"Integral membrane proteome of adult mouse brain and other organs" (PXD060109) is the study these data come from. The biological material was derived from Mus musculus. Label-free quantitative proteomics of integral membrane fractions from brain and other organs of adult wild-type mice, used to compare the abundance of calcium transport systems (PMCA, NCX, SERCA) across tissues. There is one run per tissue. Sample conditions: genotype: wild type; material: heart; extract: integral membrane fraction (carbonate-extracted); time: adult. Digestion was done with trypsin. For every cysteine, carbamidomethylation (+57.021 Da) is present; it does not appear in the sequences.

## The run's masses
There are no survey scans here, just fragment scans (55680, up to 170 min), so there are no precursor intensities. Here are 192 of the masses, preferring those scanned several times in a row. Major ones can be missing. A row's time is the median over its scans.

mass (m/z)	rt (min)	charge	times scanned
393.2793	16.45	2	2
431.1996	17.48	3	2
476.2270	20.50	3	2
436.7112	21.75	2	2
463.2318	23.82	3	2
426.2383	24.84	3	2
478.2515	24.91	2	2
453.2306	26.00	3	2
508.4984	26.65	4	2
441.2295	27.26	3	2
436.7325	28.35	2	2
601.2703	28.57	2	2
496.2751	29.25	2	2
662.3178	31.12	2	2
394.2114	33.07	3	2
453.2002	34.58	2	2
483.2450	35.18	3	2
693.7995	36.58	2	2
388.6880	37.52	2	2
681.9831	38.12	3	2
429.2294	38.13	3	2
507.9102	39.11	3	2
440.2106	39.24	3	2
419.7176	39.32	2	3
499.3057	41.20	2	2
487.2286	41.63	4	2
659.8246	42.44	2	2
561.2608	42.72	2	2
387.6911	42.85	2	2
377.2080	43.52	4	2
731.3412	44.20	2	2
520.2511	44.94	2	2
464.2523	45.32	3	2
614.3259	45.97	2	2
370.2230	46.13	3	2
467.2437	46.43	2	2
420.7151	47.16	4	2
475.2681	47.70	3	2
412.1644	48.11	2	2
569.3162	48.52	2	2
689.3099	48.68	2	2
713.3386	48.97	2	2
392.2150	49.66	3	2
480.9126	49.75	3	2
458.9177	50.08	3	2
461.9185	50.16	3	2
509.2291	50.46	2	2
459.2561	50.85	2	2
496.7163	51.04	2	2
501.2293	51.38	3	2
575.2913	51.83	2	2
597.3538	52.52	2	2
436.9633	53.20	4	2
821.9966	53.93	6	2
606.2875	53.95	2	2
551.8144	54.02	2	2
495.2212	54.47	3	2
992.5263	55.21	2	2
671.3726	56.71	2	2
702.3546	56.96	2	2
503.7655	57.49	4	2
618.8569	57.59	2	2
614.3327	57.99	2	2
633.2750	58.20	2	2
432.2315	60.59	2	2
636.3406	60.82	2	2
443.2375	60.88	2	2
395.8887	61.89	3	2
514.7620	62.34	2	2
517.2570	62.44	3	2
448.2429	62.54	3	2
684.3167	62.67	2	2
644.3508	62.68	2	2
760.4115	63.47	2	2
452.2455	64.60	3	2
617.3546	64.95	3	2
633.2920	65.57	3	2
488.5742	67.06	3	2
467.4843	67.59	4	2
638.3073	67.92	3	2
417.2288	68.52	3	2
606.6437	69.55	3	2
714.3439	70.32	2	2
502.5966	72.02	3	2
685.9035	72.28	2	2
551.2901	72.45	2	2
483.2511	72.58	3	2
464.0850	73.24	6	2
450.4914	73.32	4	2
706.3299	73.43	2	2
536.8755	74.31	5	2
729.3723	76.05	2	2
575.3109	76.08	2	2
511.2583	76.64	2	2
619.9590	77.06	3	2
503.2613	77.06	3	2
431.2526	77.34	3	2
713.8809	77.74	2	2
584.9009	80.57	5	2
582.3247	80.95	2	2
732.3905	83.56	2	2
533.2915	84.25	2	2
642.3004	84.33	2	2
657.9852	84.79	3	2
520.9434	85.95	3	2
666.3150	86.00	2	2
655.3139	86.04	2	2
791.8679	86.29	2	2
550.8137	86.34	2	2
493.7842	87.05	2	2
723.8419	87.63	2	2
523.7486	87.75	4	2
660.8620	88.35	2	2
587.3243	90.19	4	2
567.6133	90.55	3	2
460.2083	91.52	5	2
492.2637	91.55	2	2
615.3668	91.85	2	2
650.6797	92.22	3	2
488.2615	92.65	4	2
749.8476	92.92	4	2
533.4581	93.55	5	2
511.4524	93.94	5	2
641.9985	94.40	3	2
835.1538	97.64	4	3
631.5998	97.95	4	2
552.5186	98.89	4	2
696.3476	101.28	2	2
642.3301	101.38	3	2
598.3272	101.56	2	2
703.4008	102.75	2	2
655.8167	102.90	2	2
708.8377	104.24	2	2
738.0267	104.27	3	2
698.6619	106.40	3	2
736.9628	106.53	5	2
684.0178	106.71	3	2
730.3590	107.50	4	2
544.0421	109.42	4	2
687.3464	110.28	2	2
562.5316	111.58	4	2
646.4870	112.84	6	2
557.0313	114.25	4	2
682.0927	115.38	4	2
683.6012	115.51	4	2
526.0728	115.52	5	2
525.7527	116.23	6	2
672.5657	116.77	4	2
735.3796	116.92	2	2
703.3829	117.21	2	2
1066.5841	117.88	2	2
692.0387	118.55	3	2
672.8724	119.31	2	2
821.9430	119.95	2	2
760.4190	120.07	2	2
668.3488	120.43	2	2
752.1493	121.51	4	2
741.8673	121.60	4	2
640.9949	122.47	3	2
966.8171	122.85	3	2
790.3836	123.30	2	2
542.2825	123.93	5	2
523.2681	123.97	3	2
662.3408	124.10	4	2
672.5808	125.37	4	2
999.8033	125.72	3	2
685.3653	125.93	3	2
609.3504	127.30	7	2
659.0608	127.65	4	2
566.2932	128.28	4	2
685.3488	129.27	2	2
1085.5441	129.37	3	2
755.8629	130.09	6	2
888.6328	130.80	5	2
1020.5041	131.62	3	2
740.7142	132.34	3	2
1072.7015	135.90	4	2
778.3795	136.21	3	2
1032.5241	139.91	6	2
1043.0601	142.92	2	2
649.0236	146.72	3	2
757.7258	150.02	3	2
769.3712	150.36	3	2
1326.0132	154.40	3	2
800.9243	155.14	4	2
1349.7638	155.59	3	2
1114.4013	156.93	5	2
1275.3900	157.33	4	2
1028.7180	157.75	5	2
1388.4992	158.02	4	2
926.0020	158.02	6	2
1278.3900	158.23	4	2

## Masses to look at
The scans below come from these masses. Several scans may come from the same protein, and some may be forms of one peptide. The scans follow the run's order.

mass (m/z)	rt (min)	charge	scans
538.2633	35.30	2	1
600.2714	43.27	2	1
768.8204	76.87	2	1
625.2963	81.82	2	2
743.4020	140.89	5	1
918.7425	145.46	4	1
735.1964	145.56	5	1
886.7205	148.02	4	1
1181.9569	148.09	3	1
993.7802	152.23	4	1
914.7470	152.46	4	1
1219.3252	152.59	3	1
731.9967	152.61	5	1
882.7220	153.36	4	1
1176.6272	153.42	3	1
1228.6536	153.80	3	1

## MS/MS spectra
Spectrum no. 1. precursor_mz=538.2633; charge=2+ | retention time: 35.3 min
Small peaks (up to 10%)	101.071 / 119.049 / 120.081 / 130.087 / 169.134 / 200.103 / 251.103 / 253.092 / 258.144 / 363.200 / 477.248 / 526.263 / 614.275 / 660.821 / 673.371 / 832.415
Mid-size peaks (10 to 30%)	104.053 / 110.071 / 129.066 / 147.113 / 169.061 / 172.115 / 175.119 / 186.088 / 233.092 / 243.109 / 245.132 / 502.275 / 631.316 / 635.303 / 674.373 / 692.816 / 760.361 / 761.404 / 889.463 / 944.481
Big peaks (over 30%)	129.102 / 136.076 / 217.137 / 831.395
Top hit: MIAEEAQQR, 99%
Matched peaks:
ion	m/z
y7	831.395
a2	217.137
y6	760.361
y1	175.119
b2	245.132
imm. M	104.053
y5	631.316
y4	502.275
y8	944.481
imm. Q	101.071

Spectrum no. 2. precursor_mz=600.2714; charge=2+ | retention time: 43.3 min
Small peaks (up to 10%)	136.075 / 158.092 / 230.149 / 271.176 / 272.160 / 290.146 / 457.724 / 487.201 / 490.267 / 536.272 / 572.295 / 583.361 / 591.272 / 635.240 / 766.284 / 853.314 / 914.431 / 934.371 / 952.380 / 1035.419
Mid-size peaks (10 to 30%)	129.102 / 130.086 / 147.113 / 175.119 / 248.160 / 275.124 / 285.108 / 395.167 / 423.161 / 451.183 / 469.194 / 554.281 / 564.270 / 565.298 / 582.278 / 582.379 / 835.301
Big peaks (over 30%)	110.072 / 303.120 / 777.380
Top hit: (+27.99)-EQHPDMSVTK, 75%
Matched peaks:
ion	m/z
imm. H	110.072
y7	777.380
y1-H2O	129.102
b3	423.161
y1	147.113
y2	248.160
b7-H2O	835.301
a3	395.167
y5	565.298
y1-NH3	130.086
y8++	457.724
b8-H2O	934.371
b7	853.314
b6	766.284
y2-H2O	230.149
y8	914.431
b9-H2O	1035.419
b8	952.380
b5	635.240

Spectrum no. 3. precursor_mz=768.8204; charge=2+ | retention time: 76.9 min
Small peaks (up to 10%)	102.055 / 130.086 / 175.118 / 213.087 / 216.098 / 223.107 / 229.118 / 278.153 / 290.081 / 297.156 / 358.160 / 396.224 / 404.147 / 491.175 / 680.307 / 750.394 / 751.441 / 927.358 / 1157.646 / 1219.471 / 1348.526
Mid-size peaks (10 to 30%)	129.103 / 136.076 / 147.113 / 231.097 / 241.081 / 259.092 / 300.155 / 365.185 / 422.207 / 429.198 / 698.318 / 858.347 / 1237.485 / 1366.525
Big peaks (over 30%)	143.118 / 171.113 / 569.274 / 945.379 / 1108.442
Top hit: no reliable match

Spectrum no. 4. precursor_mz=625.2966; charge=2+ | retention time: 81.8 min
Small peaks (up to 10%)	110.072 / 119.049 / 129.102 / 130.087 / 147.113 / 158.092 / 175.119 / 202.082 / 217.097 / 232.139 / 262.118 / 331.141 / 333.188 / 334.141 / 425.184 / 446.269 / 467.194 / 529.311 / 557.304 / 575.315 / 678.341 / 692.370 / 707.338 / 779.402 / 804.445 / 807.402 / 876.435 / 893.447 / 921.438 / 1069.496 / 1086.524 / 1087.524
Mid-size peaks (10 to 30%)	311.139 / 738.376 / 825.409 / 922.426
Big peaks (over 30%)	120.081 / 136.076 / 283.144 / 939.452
Top hit: no reliable match

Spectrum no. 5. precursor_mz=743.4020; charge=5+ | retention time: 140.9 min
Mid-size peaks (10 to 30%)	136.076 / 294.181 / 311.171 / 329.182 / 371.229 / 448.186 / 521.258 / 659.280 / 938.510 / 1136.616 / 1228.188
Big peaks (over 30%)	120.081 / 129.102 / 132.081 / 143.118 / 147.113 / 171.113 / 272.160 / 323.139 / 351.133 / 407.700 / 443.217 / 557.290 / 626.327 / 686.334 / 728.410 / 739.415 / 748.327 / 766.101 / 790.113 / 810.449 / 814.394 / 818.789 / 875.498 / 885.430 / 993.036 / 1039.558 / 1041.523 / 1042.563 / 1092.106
Top hit: unidentified

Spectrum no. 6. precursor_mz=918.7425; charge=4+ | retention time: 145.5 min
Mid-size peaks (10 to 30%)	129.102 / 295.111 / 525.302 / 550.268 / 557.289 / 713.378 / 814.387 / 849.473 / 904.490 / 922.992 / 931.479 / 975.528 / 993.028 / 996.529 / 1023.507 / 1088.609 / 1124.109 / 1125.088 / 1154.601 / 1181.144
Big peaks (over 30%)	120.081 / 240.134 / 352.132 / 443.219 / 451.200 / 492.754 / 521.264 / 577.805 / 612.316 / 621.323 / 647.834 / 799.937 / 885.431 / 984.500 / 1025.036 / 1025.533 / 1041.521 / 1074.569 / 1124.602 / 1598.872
Top hit: TPTSAVEQAVGISAIVVGFM(+15.99)VPAGWVLAHLESYKK, 95%; or PTTSAVEQAVGISAIVVGFM(+15.99)VPAGWVLAHLESYKK, 5%
Matched peaks for the leading candidate:
ion	m/z
y18++ 13C	1025.533
y14	1598.872
b11	1041.521
y14++	799.937
y18++	1025.036
b9	885.431
int(GFM(+15.99))	352.132
b10	984.500
y19++	1074.569
y20++ 13C	1124.602
int(VGFM(+15.99))	451.200
imm. F	120.081
y15++	849.473
y17++	996.529
y9	1088.609
y20++	1124.109
y7	904.490
y1-H2O	129.102
y8	975.528
b8	814.387
b12	1154.601
b6	557.289
b11-H2O	1023.507
int(FM(+15.99))	295.111
y4	525.302
y16++	922.992

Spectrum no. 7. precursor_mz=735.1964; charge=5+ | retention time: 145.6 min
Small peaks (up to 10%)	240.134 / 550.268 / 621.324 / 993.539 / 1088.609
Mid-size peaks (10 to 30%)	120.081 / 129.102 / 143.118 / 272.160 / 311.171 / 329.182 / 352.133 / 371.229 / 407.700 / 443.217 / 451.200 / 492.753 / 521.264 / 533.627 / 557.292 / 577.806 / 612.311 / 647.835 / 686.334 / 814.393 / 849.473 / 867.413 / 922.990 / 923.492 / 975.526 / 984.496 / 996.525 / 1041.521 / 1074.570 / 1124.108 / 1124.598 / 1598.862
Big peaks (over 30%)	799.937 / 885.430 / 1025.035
Top hit: TPTSAVEQAVGISAIVVGFM(+15.99)VPAGWVLAHLESYKK, 50%; or PTTSAVEQAVGISAIVVGFM(+15.99)VPAGWVLAHLESYKK, 40%
Matched peaks for the leading candidate:
ion	m/z
y14++	799.937
y18++	1025.035
b9	885.430
y19++	1074.570
b8	814.393
int(GFM(+15.99))	352.133
imm. F	120.081
b11	1041.521
y14	1598.862
y15++	849.473
b6	557.292
y16++ 13C	923.492
int(VGFM(+15.99))	451.200
b7	686.334
a3	272.160
int(SAIV)	371.229
y16++	922.990
b10	984.496
y14+++	533.627
int(GISA)	329.182
y1-H2O	129.102
y8	975.526
b9-H2O	867.413
y20++	1124.108
y17++	996.525
y9	1088.609

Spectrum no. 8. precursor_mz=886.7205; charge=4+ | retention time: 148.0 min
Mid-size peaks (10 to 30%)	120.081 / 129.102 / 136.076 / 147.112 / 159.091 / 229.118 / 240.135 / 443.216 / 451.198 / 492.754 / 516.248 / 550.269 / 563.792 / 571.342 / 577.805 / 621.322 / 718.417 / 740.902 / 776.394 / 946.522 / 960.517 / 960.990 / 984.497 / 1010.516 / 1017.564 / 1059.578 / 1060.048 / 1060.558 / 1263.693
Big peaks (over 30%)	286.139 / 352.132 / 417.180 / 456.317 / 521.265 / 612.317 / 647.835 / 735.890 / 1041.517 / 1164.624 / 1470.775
Compared with scan 6, this peptide measures about 128.09 Da lighter. The peaks in common include that scan's b10 and b11. Moved by the same mass, divided by the ion's charge: that scan's y7 to 776.394 (y6 here), y9 to 960.517 (y8 here), y14 to 1470.775 (y13 here), y14++ to 735.890 (y13++ here), y18++ to 960.990 (y17++ here).
Top hit: TPTSAVEQAVGISAIVVGFM(+15.99)VPAGWVLAHLESYK, 90%
Matched peaks:
ion	m/z
int(PTS)	286.139
y13	1470.775
b11	1041.517
int(GFM(+15.99))	352.132
y13++	735.890
imm. F	120.081
y17++	960.990
b10	984.497
y8	960.517
int(VGFM(+15.99))	451.198
imm. W	159.091
y19++ 13C	1060.558
y18++	1010.516
y1	147.112
imm. Y	136.076
y5-H2O	621.322
y6	776.394
y9	1059.578
y19++	1060.048
y1-H2O	129.102

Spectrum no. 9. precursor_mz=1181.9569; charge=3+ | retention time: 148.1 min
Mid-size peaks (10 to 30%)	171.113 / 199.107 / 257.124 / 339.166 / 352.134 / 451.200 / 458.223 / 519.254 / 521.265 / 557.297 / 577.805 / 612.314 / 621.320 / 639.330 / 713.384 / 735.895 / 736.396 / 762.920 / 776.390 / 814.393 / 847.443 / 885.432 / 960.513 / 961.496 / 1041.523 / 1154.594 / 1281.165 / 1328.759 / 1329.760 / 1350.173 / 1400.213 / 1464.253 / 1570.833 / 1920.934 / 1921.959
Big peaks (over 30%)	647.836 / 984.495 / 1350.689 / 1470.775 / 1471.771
Same neutral mass as scan 8, in a different charge state and at about the same time. Recurring here: that scan's b10, b11, y6, y8, y13 and y13++.
Top hit: TPTSAVEQAVGISAIVVGFM(+15.99)VPAGWVLAHLESYK, 80%; or PTTSAVEQAVGISAIVVGFM(+15.99)VPAGWVLAHLESYK, 5%
Matched peaks for the leading candidate:
ion	m/z
y13 13C	1471.771
y13	1470.775
b10	984.495
y13++ 13C	736.396
y8	960.513
b9	885.432
b11	1041.523
int(GFM(+15.99))	352.134
y13++	735.895
y6	776.390
b6	557.297
int(VGFM(+15.99))	451.200
y7	847.443
b5	458.223
y30-NH3++	1570.833
y5	639.330
y17	1920.934
b12	1154.594
y5-H2O	621.320
b8	814.393
a2	171.113
b2	199.107

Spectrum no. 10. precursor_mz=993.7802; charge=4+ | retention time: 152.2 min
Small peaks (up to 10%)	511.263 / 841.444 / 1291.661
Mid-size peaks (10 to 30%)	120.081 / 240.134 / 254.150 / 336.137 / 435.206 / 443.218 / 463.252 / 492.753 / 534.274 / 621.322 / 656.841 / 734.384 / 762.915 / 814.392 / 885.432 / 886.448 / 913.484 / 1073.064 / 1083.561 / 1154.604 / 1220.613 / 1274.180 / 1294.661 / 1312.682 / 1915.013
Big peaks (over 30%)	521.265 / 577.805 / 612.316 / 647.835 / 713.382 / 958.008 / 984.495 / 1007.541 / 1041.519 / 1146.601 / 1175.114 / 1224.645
Against scan 6, this peptide measures about 300.15 Da heavier. The peaks in common include that scan's b8, b9, b10, b11 and b12. Moved by the same mass, divided by the ion's charge: that scan's y16++ to 1073.064 (y20++ here), y17++ to 1146.601 (y21++ here), y18++ to 1175.114 (y22++ here), y19++ to 1224.645 (y23++ here), y20++ to 1274.180 (y24++ here).
Top hit: TPTSAVEQAVGISAIVVGFMVPAGWVLAHLESYKKSSAA, 85%
Matched peaks:
ion	m/z
y18++	958.008
y22++	1175.114
b10	984.495
b11	1041.519
y19++	1007.541
y23++	1224.645
y21++	1146.601
int(GFM)	336.137
b9	885.432
y18	1915.013
y20++	1073.064
b12	1154.604
imm. F	120.081
int(VGFM)	435.206
y24++	1274.180
y10	1083.561
y5	463.252
y11	1220.613
b14-H2O	1294.661
b8	814.392
b14	1312.682
int(PAGWV)	511.263
y8	841.444
y12	1291.661

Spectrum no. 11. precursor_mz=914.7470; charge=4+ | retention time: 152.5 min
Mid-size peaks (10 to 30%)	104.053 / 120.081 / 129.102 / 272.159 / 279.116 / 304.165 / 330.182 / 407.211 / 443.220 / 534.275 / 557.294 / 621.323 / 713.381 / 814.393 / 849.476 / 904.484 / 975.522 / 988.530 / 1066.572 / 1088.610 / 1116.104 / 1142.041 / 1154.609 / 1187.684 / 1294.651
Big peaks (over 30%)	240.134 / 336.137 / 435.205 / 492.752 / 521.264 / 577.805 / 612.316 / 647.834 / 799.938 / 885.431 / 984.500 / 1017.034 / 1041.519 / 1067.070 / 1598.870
Against scan 6, this peptide measures about 15.98 Da lighter. The peaks in common include scan 6's b11, b12, y7, y8, y9, y14, y14++ and y15++. Shifted by that mass, divided by the ion's charge: that scan's y17++ to 988.530, y18++ to 1017.034, y19++ to 1066.572, y20++ to 1116.104.
Top hit: TPTSAVEQAVGISAIVVGFMVPAGWVLAHLESYKK, 75%; or PTTSAVEQAVGISAIVVGFMVPAGWVLAHLESYKK, 15%
Matched peaks for the leading candidate:
ion	m/z
y14++	799.938
y14	1598.870
b11	1041.519
y18++	1017.034
int(GFM)	336.137
b10	984.500
b9	885.431
int(VGFM)	435.205
y19++ 13C	1067.070
imm. F	120.081
y15++	849.476
y9	1088.610
y19++	1066.572
y8	975.522
y7	904.484
y17++	988.530
b8	814.393
y20++	1116.104
b12	1154.609
y1-H2O	129.102
imm. M	104.053
b14-H2O	1294.651
int(VGF)	304.165
b6	557.294
a3	272.159
int(FM)	279.116
y10	1187.684

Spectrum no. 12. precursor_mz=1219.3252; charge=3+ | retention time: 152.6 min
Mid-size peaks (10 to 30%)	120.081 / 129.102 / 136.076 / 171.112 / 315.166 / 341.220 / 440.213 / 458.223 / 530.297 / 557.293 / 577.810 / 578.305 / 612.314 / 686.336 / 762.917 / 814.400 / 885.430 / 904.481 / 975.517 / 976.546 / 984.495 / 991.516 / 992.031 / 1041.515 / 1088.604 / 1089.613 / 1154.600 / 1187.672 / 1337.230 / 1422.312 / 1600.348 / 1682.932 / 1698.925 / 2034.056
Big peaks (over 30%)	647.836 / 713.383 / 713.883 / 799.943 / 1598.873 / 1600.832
Compared with scan 6, this peptide measures about 15.99 Da lighter. Shared peaks include that scan's b10, b11, b12, y7, y8, y9, y14 and y14++.
Top hit: TPTSAVEQAVGISAIVVGFMVPAGWVLAHLESYKK, 90%
Matched peaks:
ion	m/z
y14	1598.873
y14++	799.943
b32-H2O++	1600.832
int(AVGI)	341.220
b5	458.223
y7	904.481
b10	984.495
b6	557.293
b11	1041.515
b5-H2O	440.213
y1-H2O	129.102
y8	975.517
imm. F	120.081
b9	885.430
imm. Y	136.076
b12	1154.600
y9 13C	1089.613
a2	171.112
y9	1088.604
b8	814.400
y10	1187.672
b7	686.336

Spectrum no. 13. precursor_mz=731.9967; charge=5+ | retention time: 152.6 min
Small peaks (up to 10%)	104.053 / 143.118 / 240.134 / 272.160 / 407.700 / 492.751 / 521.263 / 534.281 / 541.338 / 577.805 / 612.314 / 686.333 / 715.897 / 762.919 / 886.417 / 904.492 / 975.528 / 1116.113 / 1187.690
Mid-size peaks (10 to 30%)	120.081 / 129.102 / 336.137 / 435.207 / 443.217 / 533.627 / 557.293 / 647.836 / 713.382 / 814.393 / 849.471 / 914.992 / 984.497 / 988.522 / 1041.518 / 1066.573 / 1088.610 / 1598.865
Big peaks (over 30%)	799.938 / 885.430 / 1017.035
The same neutral mass as scan 12, in a different charge state and at about the same time. Recurring here: that scan's b10, b11, y7, y8, y9, y10, y14 and y14++.
Top hit: TPTSAVEQAVGISAIVVGFMVPAGWVLAHLESYKK, 80%; or PTTSAVEQAVGISAIVVGFMVPAGWVLAHLESYKK, 20%
Matched peaks for the leading candidate:
ion	m/z
y14++	799.938
y18++	1017.035
b9	885.430
imm. F	120.081
y14	1598.865
y15++	849.471
y14+++	533.627
y19++	1066.573
b8	814.393
int(GFM)	336.137
b11	1041.518
y16++	914.992
b6	557.293
y1-H2O	129.102
int(VGFM)	435.207
y9	1088.610
b10	984.497
y17++	988.522
y12++	715.897
imm. M	104.053
y7	904.492
b7	686.333
a3	272.160
y8	975.528
y10	1187.690
y20++	1116.113

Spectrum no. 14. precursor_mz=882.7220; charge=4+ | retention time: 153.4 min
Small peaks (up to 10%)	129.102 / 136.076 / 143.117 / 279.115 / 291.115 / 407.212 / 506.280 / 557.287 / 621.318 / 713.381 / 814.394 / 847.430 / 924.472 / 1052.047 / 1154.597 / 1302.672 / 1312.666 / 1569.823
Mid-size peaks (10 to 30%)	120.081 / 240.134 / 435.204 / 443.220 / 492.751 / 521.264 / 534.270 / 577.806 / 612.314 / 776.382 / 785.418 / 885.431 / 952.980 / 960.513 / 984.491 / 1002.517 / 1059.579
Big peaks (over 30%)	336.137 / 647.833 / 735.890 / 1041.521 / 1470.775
Compared with scan 8, this peptide measures about 15.99 Da lighter. Shared peaks include scan 8's b10, b11, y6, y8, y9, y13 and y13++. Moved by the same mass, divided by the ion's charge: that scan's y17++ to 952.980, y18++ to 1002.517, y19++ to 1052.047.
Top hit: TPTSAVEQAVGISAIVVGFMVPAGWVLAHLESYK, 90%; or PTTSAVEQAVGISAIVVGFMVPAGWVLAHLESYK, 10%
Matched peaks for the leading candidate:
ion	m/z
y13	1470.775
y13++	735.890
b11	1041.521
int(GFM)	336.137
b9	885.431
b10	984.491
int(VGFM)	435.204
imm. F	120.081
y17++	952.980
y14++	785.418
y6	776.382
y18++	1002.517
y8	960.513
y9	1059.579
y16++	924.472
int(FM)	279.115
b8	814.394
imm. Y	136.076
y14	1569.823
y7	847.430
y11	1302.672
b12	1154.597
y5-H2O	621.318
y1-H2O	129.102
b6	557.287
y19++	1052.047
b14	1312.666

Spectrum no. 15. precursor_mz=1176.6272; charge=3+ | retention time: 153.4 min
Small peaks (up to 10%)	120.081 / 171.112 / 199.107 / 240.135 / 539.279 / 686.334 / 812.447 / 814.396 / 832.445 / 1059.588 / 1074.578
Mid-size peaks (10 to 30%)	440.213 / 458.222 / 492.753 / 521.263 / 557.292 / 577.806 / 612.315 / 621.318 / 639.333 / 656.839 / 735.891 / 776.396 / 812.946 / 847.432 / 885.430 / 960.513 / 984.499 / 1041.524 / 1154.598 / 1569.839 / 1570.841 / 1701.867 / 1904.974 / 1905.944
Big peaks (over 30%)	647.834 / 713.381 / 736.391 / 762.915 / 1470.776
Same neutral mass as scan 14, at another charge and at about the same time. Recurring here: that scan's b12, y6, y7, y8, y9, y13, y13++ and y14.
Top hit: TPTSAVEQAVGISAIVVGFMVPAGWVLAHLESYK, 60%; or PTTSAVEQAVGISAIVVGFMVPAGWVLAHLESYK, 35%
Matched peaks for the leading candidate:
ion	m/z
y13	1470.776
y13++ 13C	736.391
b10	984.499
y13++	735.891
b9	885.430
b11	1041.524
y6	776.396
y14 13C	1570.841
b6	557.292
b12	1154.598
y8	960.513
y14	1569.839
b5-H2O	440.213
y7	847.432
b5	458.222
y5-H2O	621.318
y5	639.333
y17	1904.974
imm. F	120.081
y9	1059.588
b8	814.396
b7	686.334
a2	171.112
b6-H2O	539.279
b2	199.107

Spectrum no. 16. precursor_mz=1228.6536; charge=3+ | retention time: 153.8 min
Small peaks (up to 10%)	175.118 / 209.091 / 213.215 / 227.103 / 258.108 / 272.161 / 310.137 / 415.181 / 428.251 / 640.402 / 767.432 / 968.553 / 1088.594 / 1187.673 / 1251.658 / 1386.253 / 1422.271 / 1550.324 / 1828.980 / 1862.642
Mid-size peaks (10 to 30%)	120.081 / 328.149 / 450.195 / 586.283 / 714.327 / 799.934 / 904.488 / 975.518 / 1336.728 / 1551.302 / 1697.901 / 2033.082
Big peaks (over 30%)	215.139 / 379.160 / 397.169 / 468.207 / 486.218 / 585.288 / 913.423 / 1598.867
Relative to scan 12, the neutral mass is about 27.99 Da heavier. Recurring here: scan 12's y7, y8, y9, y10, y14 and y14++. Shifted by that mass: scan 12's b5 to 486.218, b6 to 585.288, b7 to 714.327, b9 to 913.423.
Top hit: (+27.99)-TPTSAVEQAVGISAIVVGFMVPAGWVLAHLESYKK, 90%
Matched peaks:
ion	m/z
b5-H2O	468.207
b6	585.288
y14	1598.867
b5	486.218
b9	913.423
b4-H2O	397.169
y14++	799.934
b3	328.149
y7	904.488
y25++	1336.728
b7	714.327
y18	2033.082
y8	975.518
imm. F	120.081
y26++	1386.253
y9	1088.594
y16	1828.980
y6	767.432
b3-H2O	310.137
y29++	1550.324
int(ISA)	272.161
b2	227.103
b4	415.181
b2-H2O	209.091
y23++	1251.658
y10	1187.673
int(EQ)	258.108

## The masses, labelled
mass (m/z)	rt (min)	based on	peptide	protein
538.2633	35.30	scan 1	MIAEEAQQR	L2hgdh
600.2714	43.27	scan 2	(+27.99)-EQHPDMSVTK (uncertain)	Epb41l3 (or a close relative), if the peptide is right
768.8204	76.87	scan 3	unassigned	-
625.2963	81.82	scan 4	unassigned	-
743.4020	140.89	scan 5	unassigned	-
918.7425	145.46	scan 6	TPTSAVEQAVGISAIVVGFM(+15.99)VPAGWVLAHLESYKK	Cox8b
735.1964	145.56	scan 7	TPTSAVEQAVGISAIVVGFM(+15.99)VPAGWVLAHLESYKK (only a guess)	Cox8b, if the peptide is right
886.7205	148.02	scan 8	TPTSAVEQAVGISAIVVGFM(+15.99)VPAGWVLAHLESYK	Cox8b
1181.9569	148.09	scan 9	TPTSAVEQAVGISAIVVGFM(+15.99)VPAGWVLAHLESYK (uncertain)	Cox8b, if the peptide is right
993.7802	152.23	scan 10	TPTSAVEQAVGISAIVVGFMVPAGWVLAHLESYKKSSAA	Cox8b
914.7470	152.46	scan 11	TPTSAVEQAVGISAIVVGFMVPAGWVLAHLESYKK (uncertain)	Cox8b, if the peptide is right
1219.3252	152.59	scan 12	TPTSAVEQAVGISAIVVGFMVPAGWVLAHLESYKK	Cox8b
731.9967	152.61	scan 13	TPTSAVEQAVGISAIVVGFMVPAGWVLAHLESYKK (uncertain)	Cox8b, if the peptide is right
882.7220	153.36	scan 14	TPTSAVEQAVGISAIVVGFMVPAGWVLAHLESYK	Cox8b
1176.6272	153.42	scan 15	TPTSAVEQAVGISAIVVGFMVPAGWVLAHLESYK (uncertain)	Cox8b, if the peptide is right
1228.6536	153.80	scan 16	(+27.99)-TPTSAVEQAVGISAIVVGFMVPAGWVLAHLESYKK	Cox8b

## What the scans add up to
- Scans 6, 8, 10, 12, 14 and 16: 3 peptides of Cytochrome c oxidase subunit 8B, mitochondrial (Cox8b, P48772). These scans cover residues 32-70 of its 70 residues. Scans 7, 9, 11, 13 and 15 may belong here too.